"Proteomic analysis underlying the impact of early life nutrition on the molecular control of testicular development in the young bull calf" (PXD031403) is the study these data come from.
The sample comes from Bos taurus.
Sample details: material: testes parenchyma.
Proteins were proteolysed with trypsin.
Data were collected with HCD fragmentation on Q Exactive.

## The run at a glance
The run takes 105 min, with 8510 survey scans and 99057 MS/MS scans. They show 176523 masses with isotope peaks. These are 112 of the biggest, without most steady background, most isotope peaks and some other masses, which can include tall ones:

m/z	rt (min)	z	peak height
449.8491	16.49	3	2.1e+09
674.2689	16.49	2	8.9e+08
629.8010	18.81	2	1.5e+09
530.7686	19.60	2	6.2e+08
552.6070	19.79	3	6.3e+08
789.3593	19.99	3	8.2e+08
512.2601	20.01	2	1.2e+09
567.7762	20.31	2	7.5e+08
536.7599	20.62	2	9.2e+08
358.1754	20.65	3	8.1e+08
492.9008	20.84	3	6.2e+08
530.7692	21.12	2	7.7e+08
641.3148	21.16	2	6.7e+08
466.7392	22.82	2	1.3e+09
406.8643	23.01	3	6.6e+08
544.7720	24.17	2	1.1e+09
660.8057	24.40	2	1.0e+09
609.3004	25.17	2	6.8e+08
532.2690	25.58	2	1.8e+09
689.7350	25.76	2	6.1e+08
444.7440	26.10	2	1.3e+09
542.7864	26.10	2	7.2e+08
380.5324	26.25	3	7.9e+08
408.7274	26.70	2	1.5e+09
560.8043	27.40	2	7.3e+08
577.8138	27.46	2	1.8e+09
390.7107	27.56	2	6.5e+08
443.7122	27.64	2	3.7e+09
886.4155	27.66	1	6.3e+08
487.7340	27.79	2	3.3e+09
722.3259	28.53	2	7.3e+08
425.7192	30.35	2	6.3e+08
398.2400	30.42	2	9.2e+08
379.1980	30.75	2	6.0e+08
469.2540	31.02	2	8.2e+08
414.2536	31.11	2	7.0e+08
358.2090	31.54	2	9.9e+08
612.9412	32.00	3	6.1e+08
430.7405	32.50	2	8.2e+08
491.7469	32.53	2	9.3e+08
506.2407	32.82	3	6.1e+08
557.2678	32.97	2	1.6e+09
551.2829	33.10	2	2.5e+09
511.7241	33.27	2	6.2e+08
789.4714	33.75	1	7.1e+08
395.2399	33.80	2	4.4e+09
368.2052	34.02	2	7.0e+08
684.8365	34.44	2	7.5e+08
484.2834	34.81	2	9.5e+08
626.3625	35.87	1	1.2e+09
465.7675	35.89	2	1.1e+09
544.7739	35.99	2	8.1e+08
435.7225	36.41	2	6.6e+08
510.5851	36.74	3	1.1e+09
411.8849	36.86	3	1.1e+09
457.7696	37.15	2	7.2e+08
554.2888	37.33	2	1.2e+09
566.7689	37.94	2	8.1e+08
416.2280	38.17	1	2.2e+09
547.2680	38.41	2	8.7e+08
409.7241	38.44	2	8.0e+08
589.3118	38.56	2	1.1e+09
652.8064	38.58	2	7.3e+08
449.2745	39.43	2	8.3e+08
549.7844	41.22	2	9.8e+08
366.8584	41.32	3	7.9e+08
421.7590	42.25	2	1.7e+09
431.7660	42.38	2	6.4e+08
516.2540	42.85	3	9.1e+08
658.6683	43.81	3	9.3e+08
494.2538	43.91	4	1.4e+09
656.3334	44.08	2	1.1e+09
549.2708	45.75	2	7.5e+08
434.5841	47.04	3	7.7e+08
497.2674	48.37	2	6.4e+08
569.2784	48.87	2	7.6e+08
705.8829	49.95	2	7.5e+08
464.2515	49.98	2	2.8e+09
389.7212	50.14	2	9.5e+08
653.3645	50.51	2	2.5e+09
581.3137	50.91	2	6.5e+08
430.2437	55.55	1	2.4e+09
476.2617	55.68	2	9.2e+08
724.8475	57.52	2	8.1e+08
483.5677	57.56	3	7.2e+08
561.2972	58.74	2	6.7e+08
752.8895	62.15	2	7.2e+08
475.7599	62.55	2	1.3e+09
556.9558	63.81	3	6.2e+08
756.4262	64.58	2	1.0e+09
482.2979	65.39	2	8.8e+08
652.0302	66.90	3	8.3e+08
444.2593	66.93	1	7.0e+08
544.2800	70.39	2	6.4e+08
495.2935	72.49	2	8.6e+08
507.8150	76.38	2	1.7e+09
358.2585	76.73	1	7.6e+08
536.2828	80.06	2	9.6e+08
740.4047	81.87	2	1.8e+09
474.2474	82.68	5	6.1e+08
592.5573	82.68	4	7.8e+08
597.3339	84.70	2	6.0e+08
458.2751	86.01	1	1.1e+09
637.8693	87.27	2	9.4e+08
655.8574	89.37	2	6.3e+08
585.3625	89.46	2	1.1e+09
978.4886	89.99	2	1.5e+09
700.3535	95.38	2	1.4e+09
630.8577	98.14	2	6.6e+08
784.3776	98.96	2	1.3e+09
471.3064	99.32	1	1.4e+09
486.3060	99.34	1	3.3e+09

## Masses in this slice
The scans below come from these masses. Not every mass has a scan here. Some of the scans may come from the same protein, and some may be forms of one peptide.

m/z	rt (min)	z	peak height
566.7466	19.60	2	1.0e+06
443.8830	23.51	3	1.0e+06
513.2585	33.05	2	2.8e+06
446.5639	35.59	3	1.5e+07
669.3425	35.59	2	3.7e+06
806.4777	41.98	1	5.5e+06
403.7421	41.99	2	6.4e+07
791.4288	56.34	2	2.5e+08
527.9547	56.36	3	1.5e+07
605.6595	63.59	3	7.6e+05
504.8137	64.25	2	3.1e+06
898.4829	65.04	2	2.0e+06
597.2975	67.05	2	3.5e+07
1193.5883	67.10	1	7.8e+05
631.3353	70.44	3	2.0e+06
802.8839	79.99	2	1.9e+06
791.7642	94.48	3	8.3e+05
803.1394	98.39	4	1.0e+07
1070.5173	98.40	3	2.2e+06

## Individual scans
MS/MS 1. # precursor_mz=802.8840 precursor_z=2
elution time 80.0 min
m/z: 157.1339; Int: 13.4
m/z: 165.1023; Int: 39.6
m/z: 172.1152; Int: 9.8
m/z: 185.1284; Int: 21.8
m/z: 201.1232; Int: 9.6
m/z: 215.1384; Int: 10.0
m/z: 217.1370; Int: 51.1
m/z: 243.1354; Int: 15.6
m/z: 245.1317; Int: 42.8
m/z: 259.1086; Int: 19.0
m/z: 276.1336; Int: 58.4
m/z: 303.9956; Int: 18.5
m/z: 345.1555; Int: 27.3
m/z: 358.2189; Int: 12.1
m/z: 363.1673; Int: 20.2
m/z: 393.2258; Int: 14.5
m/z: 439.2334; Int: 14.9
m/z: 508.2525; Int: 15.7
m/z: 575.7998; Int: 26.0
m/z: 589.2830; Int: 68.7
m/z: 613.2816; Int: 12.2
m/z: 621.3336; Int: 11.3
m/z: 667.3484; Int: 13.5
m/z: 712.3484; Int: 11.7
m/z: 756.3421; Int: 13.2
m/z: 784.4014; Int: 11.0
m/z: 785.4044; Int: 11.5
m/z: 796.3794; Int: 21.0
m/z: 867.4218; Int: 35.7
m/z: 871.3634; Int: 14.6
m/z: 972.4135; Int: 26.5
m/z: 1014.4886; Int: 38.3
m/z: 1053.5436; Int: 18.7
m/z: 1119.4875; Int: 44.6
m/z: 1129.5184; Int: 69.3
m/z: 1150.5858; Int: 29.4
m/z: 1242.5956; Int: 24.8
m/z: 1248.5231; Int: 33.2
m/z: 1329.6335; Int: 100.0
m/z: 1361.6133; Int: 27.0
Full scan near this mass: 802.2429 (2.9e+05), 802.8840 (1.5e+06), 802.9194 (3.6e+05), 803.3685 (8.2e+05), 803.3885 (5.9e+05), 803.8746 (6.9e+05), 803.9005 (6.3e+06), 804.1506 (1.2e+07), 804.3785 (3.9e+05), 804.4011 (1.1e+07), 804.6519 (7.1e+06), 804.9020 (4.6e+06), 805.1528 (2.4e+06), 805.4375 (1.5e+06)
Plausible peptides:
1. FQSIDFAEEVYTR (firm)
Protein: Guanine deaminase (GDA, A0AAA9S969)
Fragment assignments: 201.1232 is internal SI | 259.1086 is b2-NH3 | 276.1336 is b2 | 345.1555 is b3-H2O | 363.1673 is b3 | 439.2334 is y3 | 613.2816 is y10-NH3^2+ | 667.3484 is y5 | 796.3794 is y6 | 867.4218 is y7 | 1014.4886 is y8 | 1129.5184 is y9 | 1242.5956 is y10 | 1329.6335 is y11
Further peaks fit a co-eluting peptide: MLLEFTDTSYEEK/2 at m/z 803.37, with 245.1317 is b2 | 358.2189 is b3 | 756.3421 is y6 | 871.3634 is y7 | 972.4135 is y8 | 1119.4875 is y9 | 1248.5231 is y10 | 1361.6133 is y11

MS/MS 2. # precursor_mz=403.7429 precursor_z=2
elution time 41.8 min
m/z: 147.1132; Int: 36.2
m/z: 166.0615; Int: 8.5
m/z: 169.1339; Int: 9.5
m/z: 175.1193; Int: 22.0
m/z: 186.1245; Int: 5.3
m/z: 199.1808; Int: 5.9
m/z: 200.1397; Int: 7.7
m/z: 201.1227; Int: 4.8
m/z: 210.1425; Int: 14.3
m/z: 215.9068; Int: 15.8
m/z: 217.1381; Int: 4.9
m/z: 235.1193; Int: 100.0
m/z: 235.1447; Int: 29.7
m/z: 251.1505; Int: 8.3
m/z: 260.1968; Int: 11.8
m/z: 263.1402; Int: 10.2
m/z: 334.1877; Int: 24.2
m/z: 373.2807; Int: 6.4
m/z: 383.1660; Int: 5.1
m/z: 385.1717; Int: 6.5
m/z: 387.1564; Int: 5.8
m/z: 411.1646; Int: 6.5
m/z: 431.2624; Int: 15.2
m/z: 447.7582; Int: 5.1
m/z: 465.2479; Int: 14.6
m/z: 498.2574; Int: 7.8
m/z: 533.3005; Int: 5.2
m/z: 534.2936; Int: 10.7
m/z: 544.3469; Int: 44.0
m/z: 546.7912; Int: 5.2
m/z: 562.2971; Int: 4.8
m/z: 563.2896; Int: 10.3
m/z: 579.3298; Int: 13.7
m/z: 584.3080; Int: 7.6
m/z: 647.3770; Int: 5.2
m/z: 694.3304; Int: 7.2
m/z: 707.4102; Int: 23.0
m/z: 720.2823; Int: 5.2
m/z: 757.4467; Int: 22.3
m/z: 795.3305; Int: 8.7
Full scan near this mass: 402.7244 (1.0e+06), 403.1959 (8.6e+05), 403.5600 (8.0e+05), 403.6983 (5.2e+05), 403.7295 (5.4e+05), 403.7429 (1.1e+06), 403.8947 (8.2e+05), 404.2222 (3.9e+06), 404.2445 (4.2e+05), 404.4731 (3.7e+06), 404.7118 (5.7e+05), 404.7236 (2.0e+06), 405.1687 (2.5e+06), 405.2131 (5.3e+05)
Plausible peptides:
1. VYLGGGLK (firm)
Protein: a variant or close relative of Inter-alpha-trypsin inhibitor heavy chain H4 (ITIH4, Q3T052)
Fragment assignments: 147.1132 is y1 | 235.1447 is a2 | 260.1968 is y2 | 263.1402 is b2 | 431.2624 is y5 | 544.3469 is y6 | 707.4102 is y7

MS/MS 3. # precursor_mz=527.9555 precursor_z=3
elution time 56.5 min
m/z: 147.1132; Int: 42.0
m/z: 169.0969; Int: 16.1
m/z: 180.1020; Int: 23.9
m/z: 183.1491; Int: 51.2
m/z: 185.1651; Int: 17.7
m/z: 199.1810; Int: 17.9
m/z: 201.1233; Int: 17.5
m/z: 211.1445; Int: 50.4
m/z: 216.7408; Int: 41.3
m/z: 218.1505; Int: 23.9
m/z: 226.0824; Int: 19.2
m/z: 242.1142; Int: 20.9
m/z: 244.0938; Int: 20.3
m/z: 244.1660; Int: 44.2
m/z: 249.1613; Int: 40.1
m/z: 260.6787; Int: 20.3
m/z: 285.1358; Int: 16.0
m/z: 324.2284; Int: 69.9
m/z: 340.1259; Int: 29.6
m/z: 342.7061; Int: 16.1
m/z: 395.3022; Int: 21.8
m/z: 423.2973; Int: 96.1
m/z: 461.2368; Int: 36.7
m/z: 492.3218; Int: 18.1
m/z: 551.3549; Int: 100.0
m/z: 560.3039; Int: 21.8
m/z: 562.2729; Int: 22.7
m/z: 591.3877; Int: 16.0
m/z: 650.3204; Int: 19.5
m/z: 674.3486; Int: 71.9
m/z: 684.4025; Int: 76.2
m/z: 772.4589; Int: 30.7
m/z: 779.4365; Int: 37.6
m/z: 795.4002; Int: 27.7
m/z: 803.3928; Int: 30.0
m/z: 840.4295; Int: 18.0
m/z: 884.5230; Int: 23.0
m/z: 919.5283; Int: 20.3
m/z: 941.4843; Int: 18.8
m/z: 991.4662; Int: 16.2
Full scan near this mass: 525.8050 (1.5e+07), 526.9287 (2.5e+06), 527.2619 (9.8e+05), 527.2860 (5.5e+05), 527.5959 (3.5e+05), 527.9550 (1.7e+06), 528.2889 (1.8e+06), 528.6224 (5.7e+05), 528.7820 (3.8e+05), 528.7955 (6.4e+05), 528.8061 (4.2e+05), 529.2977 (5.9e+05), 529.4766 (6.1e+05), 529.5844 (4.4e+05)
Plausible peptides:
1. PLLVPASTENVNEAK (firm)
Protein: Inter-alpha-trypsin inhibitor heavy chain H4 (ITIH4, Q3T052)
Fragment assignments: 147.1132 is y1 | 169.0969 is internal PA | 183.1491 is a2 | 201.1233 is y2-NH3 | 211.1445 is b2 | 218.1505 is y2 | 226.0824 is internal EN-H2O | 244.0938 is internal EN | 324.2284 is b3 | 395.3022 is a4 | 423.2973 is b4 | 461.2368 is y4 | 560.3039 is y5 | 591.3877 is b6 | 674.3486 is y6 | 803.3928 is y7 | 991.4662 is y9

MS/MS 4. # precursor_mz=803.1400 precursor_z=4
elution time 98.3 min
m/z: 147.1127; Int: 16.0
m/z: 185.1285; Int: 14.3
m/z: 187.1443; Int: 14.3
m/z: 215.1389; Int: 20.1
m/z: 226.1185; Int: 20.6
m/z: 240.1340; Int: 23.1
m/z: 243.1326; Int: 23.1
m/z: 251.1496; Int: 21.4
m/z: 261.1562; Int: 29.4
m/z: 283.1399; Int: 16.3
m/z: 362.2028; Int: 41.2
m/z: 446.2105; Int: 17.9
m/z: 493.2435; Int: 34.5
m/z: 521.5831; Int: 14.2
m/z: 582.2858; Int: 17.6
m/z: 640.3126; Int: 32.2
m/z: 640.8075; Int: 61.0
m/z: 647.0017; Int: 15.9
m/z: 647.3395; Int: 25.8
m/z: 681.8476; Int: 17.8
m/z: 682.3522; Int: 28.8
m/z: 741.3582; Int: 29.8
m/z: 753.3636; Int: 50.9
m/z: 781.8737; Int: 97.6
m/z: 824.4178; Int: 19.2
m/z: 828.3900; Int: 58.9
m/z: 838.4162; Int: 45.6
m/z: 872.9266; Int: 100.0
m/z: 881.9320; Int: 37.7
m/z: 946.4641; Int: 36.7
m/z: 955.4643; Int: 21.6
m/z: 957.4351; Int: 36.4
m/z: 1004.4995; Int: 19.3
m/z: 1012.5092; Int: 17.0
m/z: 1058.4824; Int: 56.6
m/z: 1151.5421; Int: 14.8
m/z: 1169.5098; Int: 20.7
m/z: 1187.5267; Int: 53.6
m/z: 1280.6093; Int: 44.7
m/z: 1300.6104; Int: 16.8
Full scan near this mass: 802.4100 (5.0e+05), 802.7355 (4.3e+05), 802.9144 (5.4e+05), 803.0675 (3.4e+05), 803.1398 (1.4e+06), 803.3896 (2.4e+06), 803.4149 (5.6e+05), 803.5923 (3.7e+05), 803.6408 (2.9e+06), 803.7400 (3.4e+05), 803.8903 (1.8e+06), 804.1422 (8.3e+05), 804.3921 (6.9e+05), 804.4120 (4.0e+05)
Plausible peptides:
1. HLQM(+15.99)DIHIFEPQGISFLETESTFMTNK (firm)
Protein: Inter-alpha-trypsin inhibitor heavy chain H4 (ITIH4, Q3T052)
Fragment assignments: 147.1127 is y1 | 215.1389 is internal LE-CO | 226.1185 is internal PQ | 243.1326 is internal LE | 251.1496 is b2 | 261.1562 is y2 | 283.1399 is internal PQG | 362.2028 is y3 | 446.2105 is b7^2+ | 493.2435 is y4 | 521.5831 is b13^3+ | 640.3126 is y5 | 640.8075 is b10^2+ | 741.3582 is y6 | 753.3636 is b12^2+ | 781.8737 is b13^2+ | 828.3900 is y7 | 838.4162 is b14^2+ | 872.9266 is b15-H2O^2+ | 881.9320 is b15^2+ | 946.4641 is b16-H2O^2+ | 955.4643 is b16^2+ | 957.4351 is y8 | 1004.4995 is b8 | 1058.4824 is y9 | 1151.5421 is y20-NH3^2+ | 1169.5098 is y10-H2O | 1187.5267 is y10 | 1280.6093 is b10 | 1300.6104 is y11

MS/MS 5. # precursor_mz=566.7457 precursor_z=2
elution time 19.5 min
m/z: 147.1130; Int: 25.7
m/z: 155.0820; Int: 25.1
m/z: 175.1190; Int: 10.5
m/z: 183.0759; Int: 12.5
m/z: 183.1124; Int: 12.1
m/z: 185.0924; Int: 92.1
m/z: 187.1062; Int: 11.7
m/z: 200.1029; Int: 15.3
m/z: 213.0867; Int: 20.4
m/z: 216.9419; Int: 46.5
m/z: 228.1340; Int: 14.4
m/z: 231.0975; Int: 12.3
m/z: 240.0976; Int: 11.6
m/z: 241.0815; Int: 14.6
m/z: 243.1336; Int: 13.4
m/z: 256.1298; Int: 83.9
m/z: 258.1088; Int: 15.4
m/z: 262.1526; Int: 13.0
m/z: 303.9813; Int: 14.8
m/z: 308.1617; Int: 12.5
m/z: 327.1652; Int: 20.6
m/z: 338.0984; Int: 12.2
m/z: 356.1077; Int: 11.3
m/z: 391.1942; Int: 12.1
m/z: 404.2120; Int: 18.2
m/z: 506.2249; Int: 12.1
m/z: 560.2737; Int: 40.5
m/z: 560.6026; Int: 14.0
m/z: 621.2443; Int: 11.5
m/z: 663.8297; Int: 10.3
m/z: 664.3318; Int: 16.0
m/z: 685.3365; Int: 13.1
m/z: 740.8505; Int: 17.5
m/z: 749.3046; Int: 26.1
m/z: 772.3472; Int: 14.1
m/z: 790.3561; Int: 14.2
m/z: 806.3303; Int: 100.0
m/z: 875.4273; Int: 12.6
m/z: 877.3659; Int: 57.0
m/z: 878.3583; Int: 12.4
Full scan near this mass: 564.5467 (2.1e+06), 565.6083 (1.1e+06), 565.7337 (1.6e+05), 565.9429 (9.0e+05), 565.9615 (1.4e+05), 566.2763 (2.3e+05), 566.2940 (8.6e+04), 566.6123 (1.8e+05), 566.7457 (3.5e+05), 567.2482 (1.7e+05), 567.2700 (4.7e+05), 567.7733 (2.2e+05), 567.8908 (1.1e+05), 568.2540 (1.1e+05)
Plausible peptides:
1. (+42.01)-AAAAGGADDESR (firm)
Protein: Ankyrin repeat domain-containing protein 54 (ANKRD54, Q1LZC5)
Fragment assignments: 175.1190 is y1 | 185.0924 is b2 | 200.1029 is internal AAG | 228.1340 is a3 | 256.1298 is b3 | 262.1526 is y2 | 327.1652 is b4 | 391.1942 is y3 | 506.2249 is y4 | 621.2443 is y5 | 749.3046 is y7 | 806.3303 is y8 | 877.3659 is y9

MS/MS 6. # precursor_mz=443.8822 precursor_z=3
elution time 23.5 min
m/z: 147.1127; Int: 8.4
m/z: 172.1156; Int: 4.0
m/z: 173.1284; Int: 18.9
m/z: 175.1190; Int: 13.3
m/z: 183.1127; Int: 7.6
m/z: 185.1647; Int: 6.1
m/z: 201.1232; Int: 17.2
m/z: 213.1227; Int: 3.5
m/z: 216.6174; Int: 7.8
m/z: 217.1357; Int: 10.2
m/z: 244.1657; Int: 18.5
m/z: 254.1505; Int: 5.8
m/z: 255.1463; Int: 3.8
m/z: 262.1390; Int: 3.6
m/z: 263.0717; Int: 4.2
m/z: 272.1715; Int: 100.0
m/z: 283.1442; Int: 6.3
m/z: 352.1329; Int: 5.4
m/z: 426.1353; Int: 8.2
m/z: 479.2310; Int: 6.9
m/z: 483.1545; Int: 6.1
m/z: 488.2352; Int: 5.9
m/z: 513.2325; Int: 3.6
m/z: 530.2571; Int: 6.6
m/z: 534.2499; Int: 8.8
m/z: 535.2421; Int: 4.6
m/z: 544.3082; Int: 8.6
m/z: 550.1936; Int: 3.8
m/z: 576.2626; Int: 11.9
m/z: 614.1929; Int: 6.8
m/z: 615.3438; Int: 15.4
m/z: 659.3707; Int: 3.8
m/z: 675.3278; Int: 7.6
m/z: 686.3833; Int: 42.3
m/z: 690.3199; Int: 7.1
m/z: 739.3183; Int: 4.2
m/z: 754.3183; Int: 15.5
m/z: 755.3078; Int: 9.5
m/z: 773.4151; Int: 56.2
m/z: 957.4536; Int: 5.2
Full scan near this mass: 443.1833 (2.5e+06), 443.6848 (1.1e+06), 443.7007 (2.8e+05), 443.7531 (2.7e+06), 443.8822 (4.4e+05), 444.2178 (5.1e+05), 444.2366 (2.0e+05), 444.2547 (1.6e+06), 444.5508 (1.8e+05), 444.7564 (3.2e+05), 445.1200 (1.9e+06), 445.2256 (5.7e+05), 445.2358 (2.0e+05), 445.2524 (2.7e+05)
Plausible peptides:
1. MLQPDEKPEDK (good)
Protein: NAD(P)(+)--arginine ADP-ribosyltransferase (ART3, A0AAF6DM57)
Fragment assignments: 147.1127 is y1 | 217.1357 is a2 | 262.1390 is y2 | 479.2310 is y8^2+ | 488.2352 is y4 | 534.2499 is y9-H2O^2+ | 957.4536 is y8
Further peaks fit a co-eluting peptide: ISAASNVPK/2 at m/z 443.75, with 201.1232 is b2 | 244.1657 is y2 | 544.3082 is y5 | 615.3438 is y6 | 686.3833 is y7 | 773.4151 is y8

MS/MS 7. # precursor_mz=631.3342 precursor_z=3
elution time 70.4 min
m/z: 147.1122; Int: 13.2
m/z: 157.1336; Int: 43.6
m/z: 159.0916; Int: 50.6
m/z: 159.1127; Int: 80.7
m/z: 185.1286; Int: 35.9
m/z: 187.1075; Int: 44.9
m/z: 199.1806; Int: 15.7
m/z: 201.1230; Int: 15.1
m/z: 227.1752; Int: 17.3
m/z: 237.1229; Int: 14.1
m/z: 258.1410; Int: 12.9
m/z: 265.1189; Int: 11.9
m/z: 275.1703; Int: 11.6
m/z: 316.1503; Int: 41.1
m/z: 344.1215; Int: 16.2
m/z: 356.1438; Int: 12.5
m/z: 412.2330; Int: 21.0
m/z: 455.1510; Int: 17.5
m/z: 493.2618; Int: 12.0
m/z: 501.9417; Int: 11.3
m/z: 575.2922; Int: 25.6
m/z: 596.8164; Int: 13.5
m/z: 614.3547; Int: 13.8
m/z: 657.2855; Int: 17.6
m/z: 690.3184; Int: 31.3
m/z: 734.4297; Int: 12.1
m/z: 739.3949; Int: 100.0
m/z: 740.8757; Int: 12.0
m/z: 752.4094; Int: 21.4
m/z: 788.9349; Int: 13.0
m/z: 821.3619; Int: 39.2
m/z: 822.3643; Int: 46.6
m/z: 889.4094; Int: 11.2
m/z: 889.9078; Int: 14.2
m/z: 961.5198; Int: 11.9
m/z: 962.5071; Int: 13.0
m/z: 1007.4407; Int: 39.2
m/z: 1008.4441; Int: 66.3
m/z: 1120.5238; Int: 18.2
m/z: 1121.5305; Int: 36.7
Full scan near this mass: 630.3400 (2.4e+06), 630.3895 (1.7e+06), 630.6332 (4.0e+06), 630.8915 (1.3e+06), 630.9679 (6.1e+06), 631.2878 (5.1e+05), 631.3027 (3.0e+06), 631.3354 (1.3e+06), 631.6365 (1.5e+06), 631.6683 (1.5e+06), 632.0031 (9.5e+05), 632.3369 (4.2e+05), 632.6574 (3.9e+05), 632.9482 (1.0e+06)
Plausible peptides:
1. SVEVPEEFQIHSHLLK (good)
Protein: 2-oxoadipate dehydrogenase complex component E1 (DHTKD1, A0A3Q1M6S6)
Fragment assignments: 147.1122 is y1 | 159.1127 is a2 | 187.1075 is b2 | 316.1503 is b3 | 356.1438 is internal PEE | 734.4297 is y6 | 739.3949 is y12^2+ | 788.9349 is y13^2+

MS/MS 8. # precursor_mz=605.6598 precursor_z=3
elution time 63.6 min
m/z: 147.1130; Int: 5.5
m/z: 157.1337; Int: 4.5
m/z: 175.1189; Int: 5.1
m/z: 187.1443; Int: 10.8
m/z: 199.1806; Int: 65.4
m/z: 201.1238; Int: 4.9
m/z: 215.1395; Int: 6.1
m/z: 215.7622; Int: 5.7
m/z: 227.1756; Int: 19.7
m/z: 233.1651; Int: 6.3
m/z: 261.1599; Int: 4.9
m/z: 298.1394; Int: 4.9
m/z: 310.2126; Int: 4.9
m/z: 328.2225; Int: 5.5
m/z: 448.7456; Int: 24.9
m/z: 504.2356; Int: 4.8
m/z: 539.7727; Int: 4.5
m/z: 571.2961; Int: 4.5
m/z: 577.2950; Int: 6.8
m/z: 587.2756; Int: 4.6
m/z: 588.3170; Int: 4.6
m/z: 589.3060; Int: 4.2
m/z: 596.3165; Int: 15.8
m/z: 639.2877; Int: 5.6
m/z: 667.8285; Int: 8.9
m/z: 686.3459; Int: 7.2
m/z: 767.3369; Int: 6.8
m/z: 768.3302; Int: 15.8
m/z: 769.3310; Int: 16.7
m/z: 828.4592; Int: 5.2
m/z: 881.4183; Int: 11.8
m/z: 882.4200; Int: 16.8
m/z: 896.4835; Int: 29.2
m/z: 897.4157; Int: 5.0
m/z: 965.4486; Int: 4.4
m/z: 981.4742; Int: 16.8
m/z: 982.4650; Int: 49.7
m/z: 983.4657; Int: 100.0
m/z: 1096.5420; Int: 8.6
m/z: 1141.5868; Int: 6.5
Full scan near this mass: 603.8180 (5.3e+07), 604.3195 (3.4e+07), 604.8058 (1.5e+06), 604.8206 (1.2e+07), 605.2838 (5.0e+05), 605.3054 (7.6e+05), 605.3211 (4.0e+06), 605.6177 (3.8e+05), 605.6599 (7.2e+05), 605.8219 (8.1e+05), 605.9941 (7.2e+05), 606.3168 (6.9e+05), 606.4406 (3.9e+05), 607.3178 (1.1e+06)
Plausible peptides:
1. IFVGGLSPDTPEEK(+57.02)IR (speculative)
Protein: Heterogeneous nuclear ribonucleoprotein D0 (HNRNPD, A0A3Q1M8I4), if the peptide is right
Fragment assignments: 175.1189 is y1 | 233.1651 is a2 | 261.1599 is b2 | 571.2961 is y9^2+ | 828.4592 is y6 | 1141.5868 is y9

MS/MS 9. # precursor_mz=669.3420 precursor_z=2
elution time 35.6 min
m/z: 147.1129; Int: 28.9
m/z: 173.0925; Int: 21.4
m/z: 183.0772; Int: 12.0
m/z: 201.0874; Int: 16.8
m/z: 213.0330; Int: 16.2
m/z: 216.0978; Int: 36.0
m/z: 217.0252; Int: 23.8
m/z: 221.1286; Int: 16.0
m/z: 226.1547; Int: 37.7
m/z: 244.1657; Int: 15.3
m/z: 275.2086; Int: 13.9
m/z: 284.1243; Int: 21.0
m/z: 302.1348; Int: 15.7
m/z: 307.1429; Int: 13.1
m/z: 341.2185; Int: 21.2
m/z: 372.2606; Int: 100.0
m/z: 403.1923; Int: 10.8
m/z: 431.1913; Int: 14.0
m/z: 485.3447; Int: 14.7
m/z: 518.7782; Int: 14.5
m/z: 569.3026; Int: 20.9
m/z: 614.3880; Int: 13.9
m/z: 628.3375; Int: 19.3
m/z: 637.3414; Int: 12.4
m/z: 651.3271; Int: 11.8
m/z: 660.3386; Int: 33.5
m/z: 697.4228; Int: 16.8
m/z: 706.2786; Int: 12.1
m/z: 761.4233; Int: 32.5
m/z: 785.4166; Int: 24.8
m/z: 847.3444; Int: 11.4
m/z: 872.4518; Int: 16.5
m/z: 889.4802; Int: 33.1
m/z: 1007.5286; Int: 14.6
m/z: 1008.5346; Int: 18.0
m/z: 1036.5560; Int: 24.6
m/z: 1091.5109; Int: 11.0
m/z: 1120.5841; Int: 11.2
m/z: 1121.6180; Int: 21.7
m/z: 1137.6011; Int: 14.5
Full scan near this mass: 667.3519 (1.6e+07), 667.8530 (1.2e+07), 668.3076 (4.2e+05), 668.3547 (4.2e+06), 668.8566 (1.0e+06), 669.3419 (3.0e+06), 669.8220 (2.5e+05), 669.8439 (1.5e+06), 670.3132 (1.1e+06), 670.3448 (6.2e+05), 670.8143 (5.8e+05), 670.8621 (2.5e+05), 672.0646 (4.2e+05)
Plausible peptides:
1. EATFQM(+15.99)ELPKK (firm)
Protein: Inter-alpha-trypsin inhibitor heavy chain H4 (ITIH4, Q3T052)
Fragment assignments: 147.1129 is y1 | 173.0925 is a2 | 183.0772 is b2-H2O | 201.0874 is b2 | 226.1547 is internal PK | 275.2086 is y2 | 284.1243 is b3-H2O | 302.1348 is b3 | 372.2606 is y3 | 431.1913 is b4-H2O | 485.3447 is y4 | 518.7782 is y8^2+ | 569.3026 is y9^2+ | 614.3880 is y5 | 637.3414 is precursor-CH4SO^2+ | 660.3386 is precursor-H2O^2+ | 697.4228 is y6-CH4SO | 761.4233 is y6 | 872.4518 is y7-NH3 | 889.4802 is y7 | 1036.5560 is y8 | 1137.6011 is y9

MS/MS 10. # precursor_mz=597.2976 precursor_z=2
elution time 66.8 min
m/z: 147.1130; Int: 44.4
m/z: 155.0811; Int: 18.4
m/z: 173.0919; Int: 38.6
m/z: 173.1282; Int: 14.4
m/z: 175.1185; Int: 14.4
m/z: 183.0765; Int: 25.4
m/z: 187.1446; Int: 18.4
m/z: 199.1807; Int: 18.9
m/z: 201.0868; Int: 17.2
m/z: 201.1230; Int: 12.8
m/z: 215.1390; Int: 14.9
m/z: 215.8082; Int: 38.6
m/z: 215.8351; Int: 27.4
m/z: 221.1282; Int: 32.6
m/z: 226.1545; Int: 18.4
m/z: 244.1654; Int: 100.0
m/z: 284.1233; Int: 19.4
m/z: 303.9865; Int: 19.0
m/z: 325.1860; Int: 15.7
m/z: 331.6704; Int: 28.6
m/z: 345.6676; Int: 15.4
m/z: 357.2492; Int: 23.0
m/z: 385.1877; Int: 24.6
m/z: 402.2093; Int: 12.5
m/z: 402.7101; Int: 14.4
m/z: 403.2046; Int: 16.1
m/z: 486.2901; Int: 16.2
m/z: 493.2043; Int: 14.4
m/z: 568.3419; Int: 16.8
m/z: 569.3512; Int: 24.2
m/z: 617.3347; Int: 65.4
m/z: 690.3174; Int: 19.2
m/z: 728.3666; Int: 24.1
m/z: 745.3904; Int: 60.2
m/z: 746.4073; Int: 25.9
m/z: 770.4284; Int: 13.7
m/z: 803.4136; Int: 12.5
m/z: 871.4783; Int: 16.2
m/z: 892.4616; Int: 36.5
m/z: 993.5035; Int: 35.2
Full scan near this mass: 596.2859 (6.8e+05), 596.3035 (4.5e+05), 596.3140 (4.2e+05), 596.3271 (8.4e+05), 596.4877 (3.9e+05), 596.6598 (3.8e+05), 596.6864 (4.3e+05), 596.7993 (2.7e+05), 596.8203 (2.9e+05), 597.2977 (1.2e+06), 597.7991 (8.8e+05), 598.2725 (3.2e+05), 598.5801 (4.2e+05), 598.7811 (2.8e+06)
Compared with scan 9, this peptide measures about 144.09 Da lighter. Shared peaks include that scan's b2 and y1. Shifted by that mass: that scan's y6 to 617.3347 (y5 here), y7 to 745.3904 (y6 here), y8 to 892.4616 (y7 here), y9 to 993.5035 (y8 here).
Plausible peptides:
1. EATFQMELPK (firm)
Protein: Inter-alpha-trypsin inhibitor heavy chain H4 (ITIH4, Q3T052)
Fragment assignments: 147.1130 is y1 | 173.0919 is a2 | 183.0765 is b2-H2O | 201.0868 is b2 | 226.1545 is y2-H2O | 244.1654 is y2 | 284.1233 is b3-H2O | 357.2492 is y3 | 486.2901 is y4 | 617.3347 is y5 | 728.3666 is y6-NH3 | 745.3904 is y6 | 892.4616 is y7 | 993.5035 is y8

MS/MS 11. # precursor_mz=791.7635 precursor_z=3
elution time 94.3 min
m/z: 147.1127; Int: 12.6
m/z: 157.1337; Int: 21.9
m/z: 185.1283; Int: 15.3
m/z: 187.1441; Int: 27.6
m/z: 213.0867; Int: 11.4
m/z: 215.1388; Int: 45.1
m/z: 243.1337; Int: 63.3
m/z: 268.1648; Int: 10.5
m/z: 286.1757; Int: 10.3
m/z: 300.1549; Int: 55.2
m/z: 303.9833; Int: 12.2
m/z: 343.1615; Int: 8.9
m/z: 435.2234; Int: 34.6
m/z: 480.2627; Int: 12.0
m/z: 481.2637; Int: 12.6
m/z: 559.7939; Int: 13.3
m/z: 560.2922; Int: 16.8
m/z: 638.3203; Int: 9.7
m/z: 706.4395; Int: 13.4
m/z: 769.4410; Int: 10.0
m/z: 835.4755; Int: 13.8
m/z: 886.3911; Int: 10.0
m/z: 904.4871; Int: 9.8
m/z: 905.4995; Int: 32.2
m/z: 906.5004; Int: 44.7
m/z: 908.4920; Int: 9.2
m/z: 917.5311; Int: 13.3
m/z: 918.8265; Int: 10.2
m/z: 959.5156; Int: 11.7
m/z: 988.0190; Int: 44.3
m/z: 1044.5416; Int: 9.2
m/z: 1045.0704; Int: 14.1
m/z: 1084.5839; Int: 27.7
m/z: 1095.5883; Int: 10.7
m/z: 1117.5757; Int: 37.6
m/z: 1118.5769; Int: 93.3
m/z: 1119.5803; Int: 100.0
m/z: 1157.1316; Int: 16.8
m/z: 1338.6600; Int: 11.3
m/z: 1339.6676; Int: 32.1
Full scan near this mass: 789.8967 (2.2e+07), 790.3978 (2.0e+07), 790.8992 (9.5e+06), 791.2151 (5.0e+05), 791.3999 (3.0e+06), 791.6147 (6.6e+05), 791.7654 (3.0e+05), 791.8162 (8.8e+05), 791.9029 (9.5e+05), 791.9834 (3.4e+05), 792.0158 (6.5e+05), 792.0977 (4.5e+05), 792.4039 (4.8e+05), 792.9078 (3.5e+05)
Plausible peptides:
1. LATLGGSQVLGLDREIGNFEVGK (tentative)
Protein: Guanine deaminase (GDA, A0AAA9S969), if the peptide is right
Fragment assignments: 147.1127 is y1 | 157.1337 is a2 | 185.1283 is b2 | 268.1648 is b3-H2O | 286.1757 is b3 | 959.5156 is y18^2+ | 988.0190 is y19^2+ | 1044.5416 is y20^2+

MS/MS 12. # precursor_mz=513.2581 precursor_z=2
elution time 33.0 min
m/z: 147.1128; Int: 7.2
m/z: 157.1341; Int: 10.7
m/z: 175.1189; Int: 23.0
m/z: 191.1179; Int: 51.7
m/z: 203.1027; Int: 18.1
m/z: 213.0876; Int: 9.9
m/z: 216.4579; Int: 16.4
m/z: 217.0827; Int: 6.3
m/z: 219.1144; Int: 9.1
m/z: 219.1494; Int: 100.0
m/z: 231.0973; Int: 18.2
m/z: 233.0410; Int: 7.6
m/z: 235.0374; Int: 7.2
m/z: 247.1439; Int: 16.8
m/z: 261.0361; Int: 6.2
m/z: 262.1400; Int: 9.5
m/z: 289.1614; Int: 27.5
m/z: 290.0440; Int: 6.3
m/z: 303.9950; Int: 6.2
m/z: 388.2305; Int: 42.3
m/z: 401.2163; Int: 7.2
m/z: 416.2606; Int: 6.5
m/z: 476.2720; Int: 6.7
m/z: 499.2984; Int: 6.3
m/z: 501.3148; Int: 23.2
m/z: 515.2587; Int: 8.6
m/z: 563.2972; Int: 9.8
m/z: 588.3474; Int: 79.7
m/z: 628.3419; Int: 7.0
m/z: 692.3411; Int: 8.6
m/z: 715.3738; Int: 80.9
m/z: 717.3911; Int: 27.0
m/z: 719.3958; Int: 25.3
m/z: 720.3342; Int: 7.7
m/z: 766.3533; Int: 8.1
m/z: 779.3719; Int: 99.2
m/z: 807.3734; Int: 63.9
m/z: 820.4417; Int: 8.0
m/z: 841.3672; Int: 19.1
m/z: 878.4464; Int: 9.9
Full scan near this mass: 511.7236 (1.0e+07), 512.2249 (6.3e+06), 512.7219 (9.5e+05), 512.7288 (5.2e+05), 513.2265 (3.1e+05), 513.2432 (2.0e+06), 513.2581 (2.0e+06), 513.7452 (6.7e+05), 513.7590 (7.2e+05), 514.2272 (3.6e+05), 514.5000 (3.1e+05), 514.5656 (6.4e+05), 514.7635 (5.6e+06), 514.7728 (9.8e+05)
Plausible peptides:
1. FVSEM(+15.99)LQR (firm)
Protein: Guanine deaminase (GDA, A0AAA9S969)
Fragment assignments: 175.1189 is y1 | 219.1494 is a2 | 247.1439 is b2 | 416.2606 is y3 | 499.2984 is y4-CH4SO | 563.2972 is y4 | 628.3419 is y5-CH4SO | 692.3411 is y5 | 715.3738 is y6-CH4SO | 779.3719 is y6 | 878.4464 is y7

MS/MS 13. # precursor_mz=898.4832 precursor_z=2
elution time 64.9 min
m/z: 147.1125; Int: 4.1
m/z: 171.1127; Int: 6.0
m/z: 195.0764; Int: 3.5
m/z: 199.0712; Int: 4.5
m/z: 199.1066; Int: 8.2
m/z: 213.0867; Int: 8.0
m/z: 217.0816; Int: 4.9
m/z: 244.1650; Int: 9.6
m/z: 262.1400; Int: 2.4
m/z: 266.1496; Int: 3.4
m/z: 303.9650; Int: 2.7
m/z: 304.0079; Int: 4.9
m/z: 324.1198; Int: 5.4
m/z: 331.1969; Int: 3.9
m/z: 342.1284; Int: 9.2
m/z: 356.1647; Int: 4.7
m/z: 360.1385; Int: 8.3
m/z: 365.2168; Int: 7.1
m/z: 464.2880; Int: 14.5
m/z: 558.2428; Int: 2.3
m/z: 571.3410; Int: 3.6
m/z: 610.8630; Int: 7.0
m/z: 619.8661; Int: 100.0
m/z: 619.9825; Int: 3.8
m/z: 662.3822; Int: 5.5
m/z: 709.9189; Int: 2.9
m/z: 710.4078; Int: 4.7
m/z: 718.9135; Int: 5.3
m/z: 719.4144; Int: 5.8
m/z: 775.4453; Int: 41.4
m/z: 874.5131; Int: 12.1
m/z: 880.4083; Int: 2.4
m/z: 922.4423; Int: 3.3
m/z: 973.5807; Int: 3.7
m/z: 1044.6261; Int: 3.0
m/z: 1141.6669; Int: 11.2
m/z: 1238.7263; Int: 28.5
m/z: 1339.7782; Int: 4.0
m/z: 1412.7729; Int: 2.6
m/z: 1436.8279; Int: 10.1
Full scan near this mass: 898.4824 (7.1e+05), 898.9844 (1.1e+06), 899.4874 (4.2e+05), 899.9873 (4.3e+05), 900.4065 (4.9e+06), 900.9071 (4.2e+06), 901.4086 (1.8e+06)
Plausible peptides:
1. (+42.01)-TSEPTPPAVVPPLHSPK (firm)
Protein: Cold shock domain containing C2 (CSDC2, A0AAA9TZN6)
Fragment assignments: 147.1125 is y1 | 171.1127 is internal AV | 199.0712 is internal SE-H2O | 199.1066 is internal PT | 213.0867 is b2-H2O | 217.0816 is internal SE | 244.1650 is y2 | 266.1496 is internal PPA | 331.1969 is y3 | 342.1284 is b3-H2O | 360.1385 is b3 | 365.2168 is internal PPAV | 464.2880 is internal PPAVV | 558.2428 is b5 | 571.3410 is y11^2+ | 610.8630 is y12-H2O^2+ | 619.8661 is y12^2+ | 709.9189 is y14-H2O^2+ | 710.4078 is y14-NH3^2+ | 718.9135 is y14^2+ | 719.4144 is y14^2+ 13C | 775.4453 is y7 | 874.5131 is y8 | 922.4423 is b9 | 973.5807 is y9 | 1044.6261 is y10 | 1141.6669 is y11 | 1238.7263 is y12 | 1339.7782 is y13 | 1436.8279 is y14

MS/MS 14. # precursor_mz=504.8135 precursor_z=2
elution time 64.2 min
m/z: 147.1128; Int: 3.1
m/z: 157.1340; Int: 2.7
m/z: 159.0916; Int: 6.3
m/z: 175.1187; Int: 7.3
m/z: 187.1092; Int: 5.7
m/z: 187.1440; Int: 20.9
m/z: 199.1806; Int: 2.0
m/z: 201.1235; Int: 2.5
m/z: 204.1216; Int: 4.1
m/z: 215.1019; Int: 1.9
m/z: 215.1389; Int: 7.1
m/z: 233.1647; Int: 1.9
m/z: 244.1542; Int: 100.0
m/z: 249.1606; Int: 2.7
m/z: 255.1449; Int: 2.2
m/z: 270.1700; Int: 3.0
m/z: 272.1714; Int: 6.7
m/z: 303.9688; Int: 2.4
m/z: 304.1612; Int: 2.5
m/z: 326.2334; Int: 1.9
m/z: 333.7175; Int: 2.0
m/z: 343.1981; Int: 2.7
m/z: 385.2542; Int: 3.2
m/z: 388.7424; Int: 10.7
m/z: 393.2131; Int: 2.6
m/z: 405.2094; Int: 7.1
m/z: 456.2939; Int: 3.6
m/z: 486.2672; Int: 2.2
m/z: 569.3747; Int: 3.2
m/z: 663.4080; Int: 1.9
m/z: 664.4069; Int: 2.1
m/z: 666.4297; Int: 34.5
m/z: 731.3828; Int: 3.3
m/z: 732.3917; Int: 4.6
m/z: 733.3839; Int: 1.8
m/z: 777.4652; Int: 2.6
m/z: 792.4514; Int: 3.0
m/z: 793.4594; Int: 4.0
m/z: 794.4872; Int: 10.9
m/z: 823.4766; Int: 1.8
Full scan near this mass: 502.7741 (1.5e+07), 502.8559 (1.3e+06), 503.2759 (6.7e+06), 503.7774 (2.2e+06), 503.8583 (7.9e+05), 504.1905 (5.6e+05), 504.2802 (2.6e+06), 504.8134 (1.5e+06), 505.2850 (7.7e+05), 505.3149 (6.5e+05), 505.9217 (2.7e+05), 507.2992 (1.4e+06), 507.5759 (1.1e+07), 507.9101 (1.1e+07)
Plausible peptides:
1. TIQPLALPR (firm)
Protein: Granzyme M (GZMM, E1BP32)
Fragment assignments: 175.1187 is y1 | 187.1440 is a2 | 215.1389 is b2 | 255.1449 is y2-NH3 | 272.1714 is y2 | 333.7175 is y6^2+ | 343.1981 is b3 | 385.2542 is y3 | 456.2939 is y4 | 569.3747 is y5 | 666.4297 is y6 | 777.4652 is y7-NH3 | 794.4872 is y7

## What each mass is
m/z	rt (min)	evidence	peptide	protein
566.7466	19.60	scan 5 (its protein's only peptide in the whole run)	(+42.01)-AAAAGGADDESR	ANKRD54 (rests on one peptide)
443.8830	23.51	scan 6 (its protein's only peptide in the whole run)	MLQPDEKPEDK	ART3 (rests on one peptide)
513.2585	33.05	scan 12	FVSEM(+15.99)LQR	GDA
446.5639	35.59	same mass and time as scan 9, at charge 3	EATFQM(+15.99)ELPKK	ITIH4
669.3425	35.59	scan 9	EATFQM(+15.99)ELPKK	ITIH4
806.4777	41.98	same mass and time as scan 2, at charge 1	VYLGGGLK	a variant or close relative of ITIH4
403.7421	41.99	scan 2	VYLGGGLK	a variant or close relative of ITIH4
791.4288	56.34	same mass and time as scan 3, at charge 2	PLLVPASTENVNEAK	ITIH4
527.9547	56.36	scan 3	PLLVPASTENVNEAK	ITIH4
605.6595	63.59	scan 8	IFVGGLSPDTPEEK(+57.02)IR (only a guess)	HNRNPD, if the peptide is right
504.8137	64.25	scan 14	TIQPLALPR	GZMM
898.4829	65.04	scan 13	(+42.01)-TSEPTPPAVVPPLHSPK	CSDC2
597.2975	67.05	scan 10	EATFQMELPK	ITIH4
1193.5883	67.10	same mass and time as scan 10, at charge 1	EATFQMELPK	ITIH4
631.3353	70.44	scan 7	SVEVPEEFQIHSHLLK	DHTKD1
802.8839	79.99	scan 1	FQSIDFAEEVYTR	GDA
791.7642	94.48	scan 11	LATLGGSQVLGLDREIGNFEVGK (uncertain)	GDA, if the peptide is right
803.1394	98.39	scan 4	HLQM(+15.99)DIHIFEPQGISFLETESTFMTNK	ITIH4
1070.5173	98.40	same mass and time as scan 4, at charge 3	HLQM(+15.99)DIHIFEPQGISFLETESTFMTNK	ITIH4

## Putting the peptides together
- Scans 1 and 12: 2 peptides of Guanine deaminase (GDA, A0AAA9S969). These scans cover residues 114-126 and 194-201 of its 454 residues. Scan 11 may belong here too.
- Scans 2, 3, 4, 9 and 10: 5 peptides of Inter-alpha-trypsin inhibitor heavy chain H4 (ITIH4, Q3T052) or of its close relatives.